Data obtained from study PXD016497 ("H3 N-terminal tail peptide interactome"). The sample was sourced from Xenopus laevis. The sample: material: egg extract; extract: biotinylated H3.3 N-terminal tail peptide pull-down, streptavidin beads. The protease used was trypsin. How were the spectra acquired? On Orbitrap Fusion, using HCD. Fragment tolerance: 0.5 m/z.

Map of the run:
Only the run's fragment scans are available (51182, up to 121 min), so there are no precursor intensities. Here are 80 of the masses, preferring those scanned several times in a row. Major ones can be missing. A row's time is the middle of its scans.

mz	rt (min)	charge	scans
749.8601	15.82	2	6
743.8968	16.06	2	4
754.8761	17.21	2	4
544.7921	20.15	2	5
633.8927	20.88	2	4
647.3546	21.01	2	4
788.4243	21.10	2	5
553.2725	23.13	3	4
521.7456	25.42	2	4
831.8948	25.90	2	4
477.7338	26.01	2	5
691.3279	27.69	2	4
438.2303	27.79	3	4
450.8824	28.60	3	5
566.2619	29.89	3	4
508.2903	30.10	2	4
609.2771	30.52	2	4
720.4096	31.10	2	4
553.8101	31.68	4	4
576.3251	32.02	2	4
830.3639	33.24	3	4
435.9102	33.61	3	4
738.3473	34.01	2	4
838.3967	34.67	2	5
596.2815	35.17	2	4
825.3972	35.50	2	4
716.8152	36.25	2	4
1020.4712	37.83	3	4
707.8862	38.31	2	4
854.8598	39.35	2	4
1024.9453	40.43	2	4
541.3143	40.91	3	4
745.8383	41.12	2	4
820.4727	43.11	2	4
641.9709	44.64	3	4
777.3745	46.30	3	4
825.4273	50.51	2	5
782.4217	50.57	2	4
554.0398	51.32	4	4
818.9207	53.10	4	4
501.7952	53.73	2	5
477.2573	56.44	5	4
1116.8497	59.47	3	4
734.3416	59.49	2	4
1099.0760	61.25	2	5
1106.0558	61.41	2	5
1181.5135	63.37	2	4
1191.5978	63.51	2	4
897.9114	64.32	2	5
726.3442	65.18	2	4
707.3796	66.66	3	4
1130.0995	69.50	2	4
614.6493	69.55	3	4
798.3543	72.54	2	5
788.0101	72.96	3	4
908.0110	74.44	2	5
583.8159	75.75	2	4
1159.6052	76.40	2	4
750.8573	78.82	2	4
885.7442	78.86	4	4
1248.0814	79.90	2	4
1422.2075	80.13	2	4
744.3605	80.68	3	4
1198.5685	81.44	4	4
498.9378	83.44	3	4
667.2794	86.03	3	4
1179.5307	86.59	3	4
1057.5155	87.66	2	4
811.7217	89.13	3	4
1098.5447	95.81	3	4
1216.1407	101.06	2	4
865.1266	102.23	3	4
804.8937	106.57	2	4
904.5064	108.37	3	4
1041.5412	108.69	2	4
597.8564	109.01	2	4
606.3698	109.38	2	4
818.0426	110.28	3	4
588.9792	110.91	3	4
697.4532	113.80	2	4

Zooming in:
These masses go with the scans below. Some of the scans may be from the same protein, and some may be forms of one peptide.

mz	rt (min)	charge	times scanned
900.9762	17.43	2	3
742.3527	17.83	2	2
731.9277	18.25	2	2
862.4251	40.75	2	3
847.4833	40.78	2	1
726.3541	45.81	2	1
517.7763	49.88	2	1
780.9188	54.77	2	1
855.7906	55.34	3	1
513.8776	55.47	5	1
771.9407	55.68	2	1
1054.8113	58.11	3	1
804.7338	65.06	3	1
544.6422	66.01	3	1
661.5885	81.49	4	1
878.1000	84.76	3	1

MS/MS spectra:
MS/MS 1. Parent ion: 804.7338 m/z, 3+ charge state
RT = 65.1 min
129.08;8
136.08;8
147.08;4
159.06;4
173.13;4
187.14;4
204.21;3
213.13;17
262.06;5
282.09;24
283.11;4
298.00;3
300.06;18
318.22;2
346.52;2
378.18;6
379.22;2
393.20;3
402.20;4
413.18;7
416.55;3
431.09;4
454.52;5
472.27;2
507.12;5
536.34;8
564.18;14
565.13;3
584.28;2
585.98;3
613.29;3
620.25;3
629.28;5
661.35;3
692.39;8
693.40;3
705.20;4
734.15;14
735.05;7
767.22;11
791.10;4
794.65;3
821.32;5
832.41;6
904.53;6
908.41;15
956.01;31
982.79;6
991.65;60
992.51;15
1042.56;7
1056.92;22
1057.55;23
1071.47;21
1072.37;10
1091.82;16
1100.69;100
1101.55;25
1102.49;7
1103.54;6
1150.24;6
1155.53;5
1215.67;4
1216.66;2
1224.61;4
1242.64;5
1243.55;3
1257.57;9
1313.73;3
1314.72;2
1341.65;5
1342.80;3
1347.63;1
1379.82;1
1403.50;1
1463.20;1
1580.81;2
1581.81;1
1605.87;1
Matched peaks:
147.08 y(1) +K
204.21 y(2) +G
378.18 y(4) +SS
507.12 y(5) +E
564.18 y(6) +G
692.39 y(7) +K
821.32 y(8) +E
908.41 y(9) +S
1071.47 y(10) +Y
536.34 y(10)(2+)
585.98 y(11)(2+) +V
1257.57 y(12) +S
629.28 y(12)(2+)
1580.81 y(15) +PLI
791.10 y(15)(2+)
904.53 y(17)(2+) +AR
956.01 y(18)(2+) +C
991.65 y(19)(2+) +A
1056.92 y(20)(2+) +M
1100.69 y(21)(2+) +S
1150.24 y(22)(2+) +V
767.22 y(22)(3+)
213.13 b(2) +[Acetyl]-AV
300.06 b(3) +S
431.09 b(4) +M
832.41 b(8)
1042.56 b(10) +PL
1155.53 b(11) +I
1242.64 b(12) +S
1341.65 b(13) +V
129.08 y(1)-H2O
187.14 y(2)-NH3
620.25 y(12)-H2O(2+)
282.09 b(3)-H2O
413.18 b(4)-H2O
1224.61 b(12)-H2O
734.15 y(21)(3+) or y(14)-NH3(2+)
1091.82 y(21)-H2O(2+) or y(21)-NH3(2+)
136.08 immonium Y
379.22 y(4) 13C
565.13 y(6) 13C
693.40 y(7) 13C
1072.37 y(10) 13C
1243.55 b(12) 13C
1342.80 b(13) 13C
1581.81 y(15) 13C
Possible sequences:
1. [Acetyl]-AVSMACARPLISVYSEKGESSGK (0.99)

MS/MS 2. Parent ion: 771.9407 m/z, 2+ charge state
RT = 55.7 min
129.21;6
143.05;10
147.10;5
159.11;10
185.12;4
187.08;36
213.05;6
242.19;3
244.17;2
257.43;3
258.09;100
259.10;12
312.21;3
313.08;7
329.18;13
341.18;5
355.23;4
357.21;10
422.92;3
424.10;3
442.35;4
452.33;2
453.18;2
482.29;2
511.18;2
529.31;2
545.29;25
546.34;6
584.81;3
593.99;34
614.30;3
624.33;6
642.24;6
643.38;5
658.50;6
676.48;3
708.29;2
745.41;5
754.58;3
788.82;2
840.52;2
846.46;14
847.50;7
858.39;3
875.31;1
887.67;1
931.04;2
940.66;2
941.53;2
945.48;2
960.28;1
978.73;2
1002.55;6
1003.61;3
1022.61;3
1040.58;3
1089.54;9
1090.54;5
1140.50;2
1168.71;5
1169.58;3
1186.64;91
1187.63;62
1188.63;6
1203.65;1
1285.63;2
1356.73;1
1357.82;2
Matched peaks:
147.10 y(1) +K
545.29 y(5)
658.50 y(6) +L
745.41 y(7) +S
846.46 y(8) +T
945.48 y(9) +V
1002.55 y(10) +G
1089.54 y(11) +S
1186.64 y(12) +P
593.99 y(12)(2+)
187.08 b(2) +SV
258.09 b(3) +A
357.21 b(4) +V
159.11 a(2)
329.18 a(4) or y(3)-H2O
546.34 y(5) 13C
847.50 y(8) 13C
1003.61 y(10) 13C
1090.54 y(11) 13C
1187.63 y(12) 13C
Possible sequences:
1. SVAVPSGVTSLPTTVK (0.99)

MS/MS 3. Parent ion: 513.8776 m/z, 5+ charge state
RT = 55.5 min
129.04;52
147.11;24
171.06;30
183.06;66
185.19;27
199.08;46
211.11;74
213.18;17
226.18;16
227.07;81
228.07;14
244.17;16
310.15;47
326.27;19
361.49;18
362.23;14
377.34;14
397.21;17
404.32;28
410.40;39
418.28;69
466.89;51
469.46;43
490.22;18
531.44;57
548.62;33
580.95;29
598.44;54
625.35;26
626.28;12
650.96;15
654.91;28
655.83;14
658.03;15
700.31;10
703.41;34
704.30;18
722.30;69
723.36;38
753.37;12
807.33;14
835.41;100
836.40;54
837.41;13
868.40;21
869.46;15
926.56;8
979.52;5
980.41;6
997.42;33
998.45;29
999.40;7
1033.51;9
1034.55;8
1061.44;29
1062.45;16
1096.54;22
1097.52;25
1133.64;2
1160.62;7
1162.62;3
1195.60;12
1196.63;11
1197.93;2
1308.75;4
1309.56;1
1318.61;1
Matched peaks:
147.11 y(1) +K
310.15 y(2) +Y
397.21 y(3) +S
199.08 y(3)(2+)
625.35 y(5) +VE
753.37 y(6) +K
377.34 y(6)(2+)
868.40 y(7) +D
997.42 y(8) +E
1096.54 y(9) +V
1195.60 y(10) +V
598.44 y(10)(2+)
1308.75 y(11) +L
654.91 y(11)(2+)
703.41 y(12)(2+) +P
469.46 y(12)(3+)
722.30 b(6)
835.41 b(7) +I
418.28 b(7)(2+)
466.89 b(8)(2+) +P
1061.44 b(9) +E
531.44 b(9)(2+)
1160.62 b(10) +V
580.95 b(10)(2+)
129.04 y(1)-H2O
979.52 y(8)-H2O
980.41 y(8)-NH3
1033.51 a(9)
807.33 b(21)(3+) or a(7)
626.28 y(5) 13C
723.36 b(6) 13C
836.40 b(7) 13C
1062.45 b(9) 13C
1196.63 y(10) 13C
1309.56 y(11) 13C
Possible sequences:
1. GHRIEEIPEVPLVVEDKVESYK (0.99)

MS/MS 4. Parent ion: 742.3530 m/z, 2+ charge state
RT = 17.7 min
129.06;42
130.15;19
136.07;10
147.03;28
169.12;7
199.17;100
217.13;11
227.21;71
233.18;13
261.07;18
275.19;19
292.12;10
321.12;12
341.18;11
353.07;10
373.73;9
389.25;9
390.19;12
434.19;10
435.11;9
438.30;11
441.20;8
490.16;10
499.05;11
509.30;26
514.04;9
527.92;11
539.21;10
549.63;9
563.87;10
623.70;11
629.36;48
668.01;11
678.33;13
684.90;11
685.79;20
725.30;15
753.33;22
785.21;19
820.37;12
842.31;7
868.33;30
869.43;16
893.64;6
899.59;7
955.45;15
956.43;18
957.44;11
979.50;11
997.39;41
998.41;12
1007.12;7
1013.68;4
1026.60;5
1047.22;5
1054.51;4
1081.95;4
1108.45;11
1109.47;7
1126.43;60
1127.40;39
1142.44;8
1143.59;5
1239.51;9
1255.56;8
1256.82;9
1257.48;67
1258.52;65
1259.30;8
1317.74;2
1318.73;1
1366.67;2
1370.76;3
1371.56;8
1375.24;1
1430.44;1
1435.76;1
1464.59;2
Matched peaks:
147.03 y(1) +K
275.19 y(2) +K
438.30 y(3) +Y
509.30 y(4) +A
753.33 y(6) +ED
868.33 y(7) +D
997.39 y(8) +E
1126.43 y(9) +E
563.87 y(9)(2+)
1257.48 y(10) +M
629.36 y(10)(2+)
1370.76 y(11) +L
685.79 y(11)(2+)
227.21 b(2) +LL
129.06 y(1)-H2O
1108.45 y(9)-H2O
1239.51 y(10)-H2O
341.18 b(3)-NH3
842.31 b(7)-H2O
199.17 a(2)
136.07 immonium Y
869.43 y(7) 13C
998.41 y(8) 13C
1127.40 y(9) 13C
1258.52 y(10) 13C
Possible sequences:
1. LLMEEDEDAYKK (0.99)

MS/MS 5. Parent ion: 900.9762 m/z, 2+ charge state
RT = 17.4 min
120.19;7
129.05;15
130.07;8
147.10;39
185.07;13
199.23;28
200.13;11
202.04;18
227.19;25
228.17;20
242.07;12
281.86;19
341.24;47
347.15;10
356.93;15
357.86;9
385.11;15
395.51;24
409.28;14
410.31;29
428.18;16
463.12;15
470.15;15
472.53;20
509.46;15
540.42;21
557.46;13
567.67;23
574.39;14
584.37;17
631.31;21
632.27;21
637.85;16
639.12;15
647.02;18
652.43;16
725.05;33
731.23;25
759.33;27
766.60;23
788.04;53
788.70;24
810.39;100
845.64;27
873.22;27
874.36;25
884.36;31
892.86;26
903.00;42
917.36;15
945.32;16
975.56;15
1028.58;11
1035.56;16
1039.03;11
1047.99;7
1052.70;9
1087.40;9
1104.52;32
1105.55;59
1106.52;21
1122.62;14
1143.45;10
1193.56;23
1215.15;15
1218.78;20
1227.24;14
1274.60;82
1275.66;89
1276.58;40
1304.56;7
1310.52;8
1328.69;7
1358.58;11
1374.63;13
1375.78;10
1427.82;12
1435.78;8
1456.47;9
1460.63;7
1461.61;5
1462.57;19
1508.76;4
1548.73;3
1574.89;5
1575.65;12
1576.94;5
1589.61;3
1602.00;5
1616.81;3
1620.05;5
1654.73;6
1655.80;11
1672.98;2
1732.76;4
Matched peaks:
147.10 y(1) +K
347.15 y(3) +AE
631.31 y(5) +QR
759.33 y(6) +Q
975.56 y(8) +TD
1104.52 y(9) +E
1274.60 y(11) +GI
637.85 y(11)(2+)
1460.63 y(13) +SV
1574.89 y(14) +N
788.04 y(14)(2+)
227.19 b(2) +IL
341.24 b(3) +N
428.18 b(4) +S
584.37 b(6) +VG
1654.73 b(15)
129.05 y(1)-H2O
410.31 b(4)-H2O
1508.76 b(14)-NH3
199.23 a(2)
1461.61 y(13) 13C
Possible sequences:
1. ILNSVGIETDQQRAEK (0.99)

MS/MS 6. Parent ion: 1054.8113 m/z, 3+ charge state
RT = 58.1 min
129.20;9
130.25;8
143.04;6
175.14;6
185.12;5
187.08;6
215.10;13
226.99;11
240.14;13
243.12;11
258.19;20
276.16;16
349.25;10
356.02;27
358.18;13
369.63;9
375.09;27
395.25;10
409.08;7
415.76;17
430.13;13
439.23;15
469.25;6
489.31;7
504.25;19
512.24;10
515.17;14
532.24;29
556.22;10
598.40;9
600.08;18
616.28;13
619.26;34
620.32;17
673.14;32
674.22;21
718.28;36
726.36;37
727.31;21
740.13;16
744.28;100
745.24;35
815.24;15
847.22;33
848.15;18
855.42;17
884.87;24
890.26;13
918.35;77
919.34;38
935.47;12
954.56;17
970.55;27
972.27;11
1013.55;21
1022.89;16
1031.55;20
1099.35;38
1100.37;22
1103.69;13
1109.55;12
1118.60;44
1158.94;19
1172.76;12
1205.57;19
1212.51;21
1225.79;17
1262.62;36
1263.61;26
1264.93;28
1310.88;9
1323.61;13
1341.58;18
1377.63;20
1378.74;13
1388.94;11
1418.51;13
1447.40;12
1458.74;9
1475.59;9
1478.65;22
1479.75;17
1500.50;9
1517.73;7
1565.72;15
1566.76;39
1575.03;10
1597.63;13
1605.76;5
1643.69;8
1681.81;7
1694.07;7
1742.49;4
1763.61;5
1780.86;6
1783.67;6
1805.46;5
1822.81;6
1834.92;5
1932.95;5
Matched peaks:
175.14 y(1) +R
276.16 y(2) +T
375.09 y(3) +V
504.25 y(4) +E
619.26 y(5) +D
718.28 y(6) +V
918.35 y(8) +AE
1031.55 y(9) +L
1118.60 y(10) +S
1205.57 y(11) +S
1262.62 y(12) +G
1377.63 y(13) +N[Deamidated]
1478.65 y(14) +T
740.13 y(14)(2+)
1565.72 y(15) +S
1517.73 y(28)(2+)
673.14 b(6)
744.28 b(7) +A
1099.35 b(10) +PEE
1212.51 b(11) +L
1341.58 b(12) +E
1597.63 b(14) +QQ
1022.89 b(19)(2+)
1158.94 b(22)(2+) +SLA
258.19 y(2)-H2O
1013.55 y(9)-H2O
1932.95 y(18)-H2O
226.99 b(2)-NH3
469.25 b(4)-H2O
1323.61 b(12)-H2O
358.18 b(3) or y(3)-NH3
726.36 b(7)-H2O or b(13)-H2O(2+)
847.22 y(7) or y(16)(2+)
970.55 b(9) or b(18)-H2O(2+)
620.32 y(5) 13C
745.24 b(7) 13C
919.34 y(8) 13C
1100.37 b(10) 13C
1263.61 y(12) 13C
1378.74 y(13) 13C
1479.75 y(14) 13C
Possible sequences:
1. KDNEDAAPEELEQQSTN[Deamidated]GSSLAEVDEVTR (0.98)

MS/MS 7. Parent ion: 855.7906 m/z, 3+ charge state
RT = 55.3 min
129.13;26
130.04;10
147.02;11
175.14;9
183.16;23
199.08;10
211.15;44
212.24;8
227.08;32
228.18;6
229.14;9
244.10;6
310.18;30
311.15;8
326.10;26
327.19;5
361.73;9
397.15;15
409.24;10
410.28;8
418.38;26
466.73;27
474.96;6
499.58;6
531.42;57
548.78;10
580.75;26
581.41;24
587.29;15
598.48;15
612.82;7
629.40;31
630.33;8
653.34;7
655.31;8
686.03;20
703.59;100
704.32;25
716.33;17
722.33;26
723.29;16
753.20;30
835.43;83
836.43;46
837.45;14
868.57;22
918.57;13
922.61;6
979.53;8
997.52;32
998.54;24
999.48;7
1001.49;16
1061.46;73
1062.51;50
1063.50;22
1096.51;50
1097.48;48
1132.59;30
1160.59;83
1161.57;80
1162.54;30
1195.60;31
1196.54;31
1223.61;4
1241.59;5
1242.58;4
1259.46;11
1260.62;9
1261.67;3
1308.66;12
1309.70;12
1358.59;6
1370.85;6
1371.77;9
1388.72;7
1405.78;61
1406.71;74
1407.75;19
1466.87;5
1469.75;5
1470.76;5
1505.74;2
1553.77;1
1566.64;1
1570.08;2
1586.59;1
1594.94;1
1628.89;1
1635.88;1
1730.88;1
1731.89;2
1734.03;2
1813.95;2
Same neutral mass as scan 3, at another charge and at about the same time. Recurring here: scan 3's y(7), y(8), y(9), y(10), y(10)(2+), y(11), y(11)(2+) and y(12)(2+).
Matched peaks:
147.02 y(1) +K
310.18 y(2) +Y
397.15 y(3) +S
199.08 y(3)(2+)
868.57 y(7)
997.52 y(8) +E
1096.51 y(9) +V
548.78 y(9)(2+)
1195.60 y(10) +V
598.48 y(10)(2+)
1308.66 y(11) +L
655.31 y(11)(2+)
1405.78 y(12) +P
703.59 y(12)(2+)
1730.88 y(15) +PEV
922.61 y(16)(2+) +I
722.33 b(6)
361.73 b(6)(2+)
835.43 b(7) +I
418.38 b(7)(2+)
466.73 b(8)(2+) +P
1061.46 b(9) +E
531.42 b(9)(2+)
1160.59 b(10) +V
580.75 b(10)(2+)
629.40 b(11)(2+) +P
1370.85 b(12) +L
686.03 b(12)(2+)
1469.75 b(13) +V
129.13 y(1)-H2O
979.53 y(8)-H2O
1388.72 y(12)-NH3
704.32 b(6)-H2O
1132.59 a(10)
753.20 y(13)(2+) or y(6)
836.43 b(7) 13C
998.54 y(8) 13C
1062.51 b(9) 13C
1309.70 y(11) 13C
1470.76 b(13) 13C
Possible sequences:
1. GHRIEEIPEVPLVVEDKVESYK (0.99)

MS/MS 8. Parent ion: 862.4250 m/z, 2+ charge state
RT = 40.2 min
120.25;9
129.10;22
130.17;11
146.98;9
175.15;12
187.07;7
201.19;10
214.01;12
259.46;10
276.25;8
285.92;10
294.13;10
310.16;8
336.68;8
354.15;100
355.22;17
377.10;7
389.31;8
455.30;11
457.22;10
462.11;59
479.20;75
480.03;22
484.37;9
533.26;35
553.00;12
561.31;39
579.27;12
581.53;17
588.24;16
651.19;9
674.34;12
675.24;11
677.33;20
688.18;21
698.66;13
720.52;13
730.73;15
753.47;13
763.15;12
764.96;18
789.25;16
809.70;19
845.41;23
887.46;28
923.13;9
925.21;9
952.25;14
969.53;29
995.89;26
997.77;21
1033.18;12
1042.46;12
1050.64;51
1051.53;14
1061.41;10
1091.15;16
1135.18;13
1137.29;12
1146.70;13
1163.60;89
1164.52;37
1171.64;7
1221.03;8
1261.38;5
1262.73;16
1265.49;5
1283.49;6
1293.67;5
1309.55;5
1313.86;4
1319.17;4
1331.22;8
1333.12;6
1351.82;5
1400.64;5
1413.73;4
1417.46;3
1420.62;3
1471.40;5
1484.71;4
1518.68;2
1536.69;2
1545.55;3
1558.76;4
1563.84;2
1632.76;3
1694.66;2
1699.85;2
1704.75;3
Matched peaks:
887.46 y(8)
1050.64 y(9) +Y
1163.60 y(10) +I
1262.73 y(11) +V
1413.73 y(12) +C[Trioxidation]
214.01 b(2) +RG
462.11 b(4) +PC[Trioxidation]
561.31 b(5) +V
674.34 b(6) +I
1146.70 y(10)-NH3
294.13 b(3)-NH3
533.26 a(5)
129.10 a(1) or y(1)-H2O
1051.53 y(9) 13C
1164.52 y(10) 13C
Possible sequences:
1. RGPC[Trioxidation]VIYNENNGLVK (0.90)

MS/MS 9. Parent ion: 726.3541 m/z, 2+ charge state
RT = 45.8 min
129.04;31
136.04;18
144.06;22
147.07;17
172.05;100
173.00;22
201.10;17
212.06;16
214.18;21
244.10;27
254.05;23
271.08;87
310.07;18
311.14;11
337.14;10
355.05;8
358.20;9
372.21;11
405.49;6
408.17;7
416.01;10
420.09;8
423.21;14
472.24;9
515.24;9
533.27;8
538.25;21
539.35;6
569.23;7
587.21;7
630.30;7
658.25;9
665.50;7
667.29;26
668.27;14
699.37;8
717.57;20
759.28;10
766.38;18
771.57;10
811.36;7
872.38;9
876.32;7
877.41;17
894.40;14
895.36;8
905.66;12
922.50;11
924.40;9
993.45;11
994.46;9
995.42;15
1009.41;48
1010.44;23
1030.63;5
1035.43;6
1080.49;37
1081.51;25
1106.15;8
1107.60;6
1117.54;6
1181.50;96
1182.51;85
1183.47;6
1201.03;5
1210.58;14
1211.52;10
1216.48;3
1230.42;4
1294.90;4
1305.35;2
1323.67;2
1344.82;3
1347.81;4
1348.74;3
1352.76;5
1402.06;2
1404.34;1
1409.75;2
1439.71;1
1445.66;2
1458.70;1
Matched peaks:
147.07 y(1) +K
310.07 y(2) +Y
423.21 y(3) +L
538.25 y(4) +D
667.29 y(5) +E
766.38 y(6) +V
894.40 y(7) +Q
1009.41 y(8) +D
1080.49 y(9) +A
1181.50 y(10) +T
172.05 b(2) +NG
271.08 b(3) +V
372.21 b(4) +T
129.04 y(1)-H2O
876.32 y(7)-H2O
877.41 y(7)-NH3
254.05 b(3)-NH3
355.05 b(4)-NH3
144.06 a(2)
658.25 a(7)
717.57 p-H2O(2+)
136.04 immonium Y
539.35 y(4) 13C
895.36 y(7) 13C
1010.44 y(8) 13C
1081.51 y(9) 13C
1182.51 y(10) 13C
Possible sequences:
1. NGVTADQVEDLYK (0.99)

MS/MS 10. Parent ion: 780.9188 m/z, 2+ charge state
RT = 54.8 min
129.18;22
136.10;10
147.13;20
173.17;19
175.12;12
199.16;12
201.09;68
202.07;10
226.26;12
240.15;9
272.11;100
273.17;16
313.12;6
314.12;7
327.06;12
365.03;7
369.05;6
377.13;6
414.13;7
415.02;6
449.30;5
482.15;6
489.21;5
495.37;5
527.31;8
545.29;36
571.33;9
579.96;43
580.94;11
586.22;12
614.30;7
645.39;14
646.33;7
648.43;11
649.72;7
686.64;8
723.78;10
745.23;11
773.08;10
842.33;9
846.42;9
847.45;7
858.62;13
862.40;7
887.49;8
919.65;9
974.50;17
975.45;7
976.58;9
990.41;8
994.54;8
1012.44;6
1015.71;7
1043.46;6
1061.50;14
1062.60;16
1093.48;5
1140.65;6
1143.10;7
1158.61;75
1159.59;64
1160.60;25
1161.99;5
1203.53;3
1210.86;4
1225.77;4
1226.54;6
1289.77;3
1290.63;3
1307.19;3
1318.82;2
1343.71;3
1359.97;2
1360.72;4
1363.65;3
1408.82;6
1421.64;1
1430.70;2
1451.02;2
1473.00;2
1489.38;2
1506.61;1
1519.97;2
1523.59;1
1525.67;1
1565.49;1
Matched peaks:
147.13 y(1) +K
545.29 y(5)
846.42 y(8) +TSL
974.50 y(10) +GA
1061.50 y(11) +S
1158.61 y(12) +P
579.96 y(12)(2+)
1289.77 y(13) +M
645.39 y(13)(2+)
1360.72 y(14) +A
201.09 b(2) +SL
272.11 b(3) +A
527.31 y(5)-H2O
1043.46 y(11)-H2O
1140.65 y(12)-H2O
1343.71 y(14)-NH3
482.15 b(5)-H2O
173.17 a(2)
975.45 y(10) 13C
1159.59 y(12) 13C
1290.63 y(13) 13C
Possible sequences:
1. SLAMPSGATSLPTTVK (0.99)

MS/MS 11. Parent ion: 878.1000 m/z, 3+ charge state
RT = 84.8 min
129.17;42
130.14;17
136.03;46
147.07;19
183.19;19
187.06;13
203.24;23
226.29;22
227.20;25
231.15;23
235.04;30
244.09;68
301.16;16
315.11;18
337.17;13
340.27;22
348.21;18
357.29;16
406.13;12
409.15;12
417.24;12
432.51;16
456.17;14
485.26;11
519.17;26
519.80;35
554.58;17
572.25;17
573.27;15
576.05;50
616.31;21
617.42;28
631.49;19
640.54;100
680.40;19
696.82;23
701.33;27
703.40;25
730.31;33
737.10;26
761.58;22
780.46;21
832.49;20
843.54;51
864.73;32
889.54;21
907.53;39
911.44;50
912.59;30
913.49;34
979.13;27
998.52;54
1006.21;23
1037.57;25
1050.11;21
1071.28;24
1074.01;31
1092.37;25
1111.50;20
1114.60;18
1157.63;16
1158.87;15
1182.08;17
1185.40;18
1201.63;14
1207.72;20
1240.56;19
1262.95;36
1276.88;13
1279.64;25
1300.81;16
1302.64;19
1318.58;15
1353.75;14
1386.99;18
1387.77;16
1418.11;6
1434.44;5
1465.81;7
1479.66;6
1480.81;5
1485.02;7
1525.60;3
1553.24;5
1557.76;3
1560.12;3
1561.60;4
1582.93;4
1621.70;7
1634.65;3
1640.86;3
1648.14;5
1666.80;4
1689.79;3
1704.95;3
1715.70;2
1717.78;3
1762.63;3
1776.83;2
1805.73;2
Matched peaks:
147.07 y(1) +K
409.15 y(3) +MM
572.25 y(4) +Y
701.33 y(5) +E
911.44 y(7) +PL
456.17 y(7)(2+)
998.52 y(8) +S
1111.50 y(9) +L
1240.56 y(10) +E
1353.75 y(11) +L
301.16 b(2) +YH
340.27 b(5)(2+) +QHL
780.46 b(6) +T
1037.57 b(8) +EQ
519.17 b(8)(2+)
576.05 b(9)(2+) +L
1279.64 b(10) +E
640.54 b(10)(2+)
696.82 b(11)(2+) +L
761.58 b(12)(2+) +E
1634.65 b(13) +L
129.17 y(1)-H2O
1465.81 y(12)-NH3
1157.63 y(19)-H2O(2+)
631.49 b(10)-H2O(2+)
1704.95 b(14)-NH3
136.03 immonium Y
912.59 y(7) 13C
Possible sequences:
1. YHQHLTEQLELELSPLEYMMK (0.99)

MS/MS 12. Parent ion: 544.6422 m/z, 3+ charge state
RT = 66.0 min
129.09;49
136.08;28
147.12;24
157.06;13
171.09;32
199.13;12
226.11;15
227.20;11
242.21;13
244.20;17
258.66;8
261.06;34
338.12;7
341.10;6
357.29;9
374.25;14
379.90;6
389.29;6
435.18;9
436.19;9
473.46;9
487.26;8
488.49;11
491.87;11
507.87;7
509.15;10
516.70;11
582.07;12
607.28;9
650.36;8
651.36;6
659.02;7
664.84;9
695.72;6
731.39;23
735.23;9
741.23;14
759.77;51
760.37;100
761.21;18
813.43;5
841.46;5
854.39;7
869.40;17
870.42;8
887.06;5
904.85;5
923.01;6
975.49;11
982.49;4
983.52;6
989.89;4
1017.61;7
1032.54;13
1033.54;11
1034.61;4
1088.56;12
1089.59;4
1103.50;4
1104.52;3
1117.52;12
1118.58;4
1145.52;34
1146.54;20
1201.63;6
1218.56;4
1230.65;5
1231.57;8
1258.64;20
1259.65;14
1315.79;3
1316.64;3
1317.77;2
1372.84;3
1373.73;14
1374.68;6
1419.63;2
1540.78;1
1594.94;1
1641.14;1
Matched peaks:
147.12 y(1) +K
261.06 y(2) +N
374.25 y(3) +L
487.26 y(4) +L
650.36 y(5) +Y
582.07 y(9)(2+)
695.72 y(11)(2+) +LD
731.39 y(12)(2+) +A
759.77 y(13)(2+) +G
171.09 b(2) +IG
242.21 b(3) +A
854.39 b(8)
982.49 b(9) +Q
491.87 b(9)(2+)
1145.52 b(10) +Y
1258.64 b(11) +L
129.09 y(1)-H2O
357.29 y(3)-NH3
1372.84 y(11)-H2O
1373.73 y(11)-NH3
244.20 y(4)(2+) or y(2)-NH3
136.08 immonium Y
1146.54 b(10) 13C
1259.65 b(11) 13C
1374.68 y(11)-NH3 13C
Possible sequences:
1. IGALDREVQYLLNK (0.99)

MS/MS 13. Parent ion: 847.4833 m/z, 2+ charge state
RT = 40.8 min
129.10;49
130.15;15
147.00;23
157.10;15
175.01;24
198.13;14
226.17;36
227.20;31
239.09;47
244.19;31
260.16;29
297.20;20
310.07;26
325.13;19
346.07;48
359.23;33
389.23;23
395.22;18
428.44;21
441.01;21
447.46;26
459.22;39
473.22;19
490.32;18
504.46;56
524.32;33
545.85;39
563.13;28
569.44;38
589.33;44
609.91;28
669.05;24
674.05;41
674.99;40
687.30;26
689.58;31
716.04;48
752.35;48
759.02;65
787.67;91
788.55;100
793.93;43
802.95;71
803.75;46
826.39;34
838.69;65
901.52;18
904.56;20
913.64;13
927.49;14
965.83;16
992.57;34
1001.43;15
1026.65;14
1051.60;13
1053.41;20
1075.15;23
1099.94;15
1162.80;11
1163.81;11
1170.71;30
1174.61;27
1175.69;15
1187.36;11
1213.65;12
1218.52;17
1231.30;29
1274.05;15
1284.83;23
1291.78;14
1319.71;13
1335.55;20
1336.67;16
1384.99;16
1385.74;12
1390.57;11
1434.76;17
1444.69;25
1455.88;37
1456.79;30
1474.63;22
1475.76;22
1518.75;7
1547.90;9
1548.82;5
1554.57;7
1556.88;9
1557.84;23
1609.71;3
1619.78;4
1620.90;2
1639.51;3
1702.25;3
Matched peaks:
147.00 y(1) +K
260.16 y(2) +L
359.23 y(3) +V
687.30 y(6) +TQV
1170.71 y(11)
1384.99 y(13) +TL
1455.88 y(14) +A
1556.88 y(15) +T
239.09 b(2) +HT
310.07 b(3) +A
524.32 b(5) +TL
504.46 b(10)(2+)
1335.55 b(13) +TQV
1434.76 b(14) +V
1547.90 b(15) +L
129.10 y(1)-H2O
563.13 b(6)-H2O
1218.52 b(12)-H2O
838.69 p-H2O(2+)
1336.67 b(13) 13C
1456.79 y(14) 13C
1548.82 b(15) 13C
Possible sequences:
1. HTATLGQQGLTQVVLK (0.99)

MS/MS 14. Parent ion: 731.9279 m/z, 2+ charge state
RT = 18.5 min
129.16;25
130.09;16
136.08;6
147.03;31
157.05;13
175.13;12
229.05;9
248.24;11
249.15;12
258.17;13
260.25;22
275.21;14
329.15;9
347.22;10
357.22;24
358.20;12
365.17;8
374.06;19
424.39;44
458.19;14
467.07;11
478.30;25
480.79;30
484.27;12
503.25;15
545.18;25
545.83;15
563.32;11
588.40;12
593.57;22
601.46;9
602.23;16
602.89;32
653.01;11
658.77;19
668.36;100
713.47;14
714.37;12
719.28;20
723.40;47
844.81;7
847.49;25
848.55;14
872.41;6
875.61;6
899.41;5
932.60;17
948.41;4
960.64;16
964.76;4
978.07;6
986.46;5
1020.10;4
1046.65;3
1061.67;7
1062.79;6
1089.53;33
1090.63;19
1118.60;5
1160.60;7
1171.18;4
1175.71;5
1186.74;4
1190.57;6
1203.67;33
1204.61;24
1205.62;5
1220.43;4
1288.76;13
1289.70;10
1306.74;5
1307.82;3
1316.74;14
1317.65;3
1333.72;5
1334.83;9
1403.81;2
Matched peaks:
147.03 y(1) +K
260.25 y(2) +I
374.06 y(3) +N
503.25 y(4) +E
872.41 y(7) +QQL
1306.74 y(11)
365.17 b(3) +RHA
478.30 b(4) +I
719.28 b(6) +LQ
847.49 b(7) +Q
424.39 b(7)(2+)
960.64 b(8) +L
480.79 b(8)(2+)
1089.53 b(9) +E
1203.67 b(10) +N
1316.74 b(11) +I
357.22 y(3)-NH3
347.22 b(3)-H2O
1186.74 b(10)-NH3
563.32 a(5)
932.60 a(8)
1061.67 a(9)
1175.71 a(10)
129.16 a(1) or y(1)-H2O
1288.76 y(11)-H2O or a(11)
723.40 p-H2O(2+)
848.55 b(7) 13C
1090.63 b(9) 13C
1204.61 b(10) 13C
1307.82 y(11) 13C
1317.65 b(11) 13C
Possible sequences:
1. RHAILQQLENIK (0.99)

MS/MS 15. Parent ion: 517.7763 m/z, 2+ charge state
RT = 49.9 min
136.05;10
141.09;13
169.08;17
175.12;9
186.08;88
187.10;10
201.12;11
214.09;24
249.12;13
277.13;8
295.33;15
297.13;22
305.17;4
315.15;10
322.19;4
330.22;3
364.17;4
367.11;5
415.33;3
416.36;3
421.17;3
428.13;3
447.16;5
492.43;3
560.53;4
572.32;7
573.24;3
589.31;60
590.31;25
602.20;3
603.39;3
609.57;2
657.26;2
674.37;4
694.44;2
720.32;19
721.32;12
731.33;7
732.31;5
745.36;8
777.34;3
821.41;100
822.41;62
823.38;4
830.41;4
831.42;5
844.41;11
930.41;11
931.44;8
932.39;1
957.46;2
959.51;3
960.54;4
Matched peaks:
175.12 y(1) +R
322.19 y(2) +F
421.17 y(3) +V
589.31 y(5) +PA
295.33 y(5)(2+)
720.32 y(6) +M
821.41 y(7) +T
214.09 b(2) +NV
315.15 b(3) +T
305.17 y(2)-NH3
572.32 y(5)-NH3
297.13 b(3)-H2O
428.13 b(4)-H2O
186.08 a(2)
573.24 y(5)-NH3 13C
590.31 y(5) 13C
721.32 y(6) 13C
822.41 y(7) 13C
Possible sequences:
1. NVTMPAVFR (0.99)

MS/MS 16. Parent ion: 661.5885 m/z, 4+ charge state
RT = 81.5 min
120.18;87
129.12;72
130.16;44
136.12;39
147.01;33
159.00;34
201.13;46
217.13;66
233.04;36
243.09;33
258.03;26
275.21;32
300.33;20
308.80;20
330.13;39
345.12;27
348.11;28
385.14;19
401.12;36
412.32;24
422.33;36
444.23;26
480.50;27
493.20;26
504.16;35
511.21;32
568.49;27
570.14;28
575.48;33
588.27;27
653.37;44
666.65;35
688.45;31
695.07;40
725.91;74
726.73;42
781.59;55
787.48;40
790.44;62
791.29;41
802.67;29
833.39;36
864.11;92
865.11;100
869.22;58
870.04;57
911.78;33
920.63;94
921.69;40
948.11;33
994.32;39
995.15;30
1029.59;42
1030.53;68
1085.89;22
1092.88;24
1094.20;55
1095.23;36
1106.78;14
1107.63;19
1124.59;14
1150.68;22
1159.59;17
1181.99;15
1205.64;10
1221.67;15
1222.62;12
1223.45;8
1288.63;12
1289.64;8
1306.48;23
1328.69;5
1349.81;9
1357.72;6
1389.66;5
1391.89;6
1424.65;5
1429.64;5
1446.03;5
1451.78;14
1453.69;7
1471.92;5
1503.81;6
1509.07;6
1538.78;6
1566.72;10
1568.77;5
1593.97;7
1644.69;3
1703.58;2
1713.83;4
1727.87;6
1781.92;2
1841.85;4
Matched peaks:
147.01 y(1) +K
275.21 y(2) +K
422.33 y(3) +F
1106.78 y(9)
1221.67 y(10) +D
1349.81 y(11) +Q
725.91 y(12)(2+) +T
790.44 y(13)(2+) +E
864.11 y(14)(2+) +F
920.63 y(15)(2+) +I
994.32 y(16)(2+) +F
1029.59 y(17)(2+) +A
1094.20 y(18)(2+) +E
1150.68 y(19)(2+) +L
588.27 b(11)-H2O(2+)
129.12 y(1)-H2O or b(3)(2+)
833.39 b(15)(2+) or b(22)(3+)
120.18 immonium F
1222.62 y(10) 13C
Possible sequences:
1. AANSLEAFIFETQDKLDQAEFKK (0.99)

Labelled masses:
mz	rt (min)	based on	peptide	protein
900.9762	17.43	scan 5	ILNSVGIETDQQRAEK	rplp2.S
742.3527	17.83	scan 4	LLMEEDEDAYKK	rpl5-a (or a close relative)
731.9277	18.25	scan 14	RHAILQQLENIK	rpl4-a (or a close relative)
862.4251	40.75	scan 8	RGPC[Trioxidation]VIYNENNGLVK	rpl4-a
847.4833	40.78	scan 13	HTATLGQQGLTQVVLK	hcfc1.S
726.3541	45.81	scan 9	NGVTADQVEDLYK	rpl5-a
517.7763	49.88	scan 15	NVTMPAVFR	rpl4-a
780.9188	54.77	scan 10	SLAMPSGATSLPTTVK	a variant or close relative of hcfc1.S
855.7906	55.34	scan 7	GHRIEEIPEVPLVVEDKVESYK	rpl4-a (or a close relative)
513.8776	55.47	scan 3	GHRIEEIPEVPLVVEDKVESYK	rpl4-a (or a close relative)
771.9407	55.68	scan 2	SVAVPSGVTSLPTTVK	hcfc1.S
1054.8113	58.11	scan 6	KDNEDAAPEELEQQSTN[Deamidated]GSSLAEVDEVTR	abcf2.S
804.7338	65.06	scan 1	[Acetyl]-AVSMACARPLISVYSEKGESSGK	rpl4-a
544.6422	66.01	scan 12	IGALDREVQYLLNK	hyou1.S
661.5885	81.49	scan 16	AANSLEAFIFETQDKLDQAEFKK	hyou1.S
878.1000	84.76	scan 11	YHQHLTEQLELELSPLEYMMK	abcf2.S

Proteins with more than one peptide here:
- Scans 1, 3, 7, 8, 14 and 15: 5 peptides of Large ribosomal subunit protein uL4A (rpl4-a, P08429). These scans cover residues 2-33, 145-166, 209-223 and 341-352 of its 396 residues. 2 of the peptides could also come from a close relative.
- Scans 2, 10 and 13: 3 peptides of Host cell factor 1 (hcfc1.S, Q640G9) or of its close relatives.
- Scans 4 and 9: 2 peptides of Large ribosomal subunit protein uL18A (rpl5-a, P15125). These scans cover residues 210-221 and 229-241 of its 296 residues. 1 of the peptides could also come from a close relative.
- Scans 6 and 11: 2 peptides of ATP-binding cassette sub-family F member 2 (abcf2.S, A0A8J0SYL0). These scans cover residues 25-53 and 460-480 of its 614 residues.
- Scans 12 and 16: 2 peptides of Hypoxia up-regulated protein 1 (hyou1.S, A0A8J0U6D9). These scans cover residues 786-808 and 942-955 of its 1043 residues.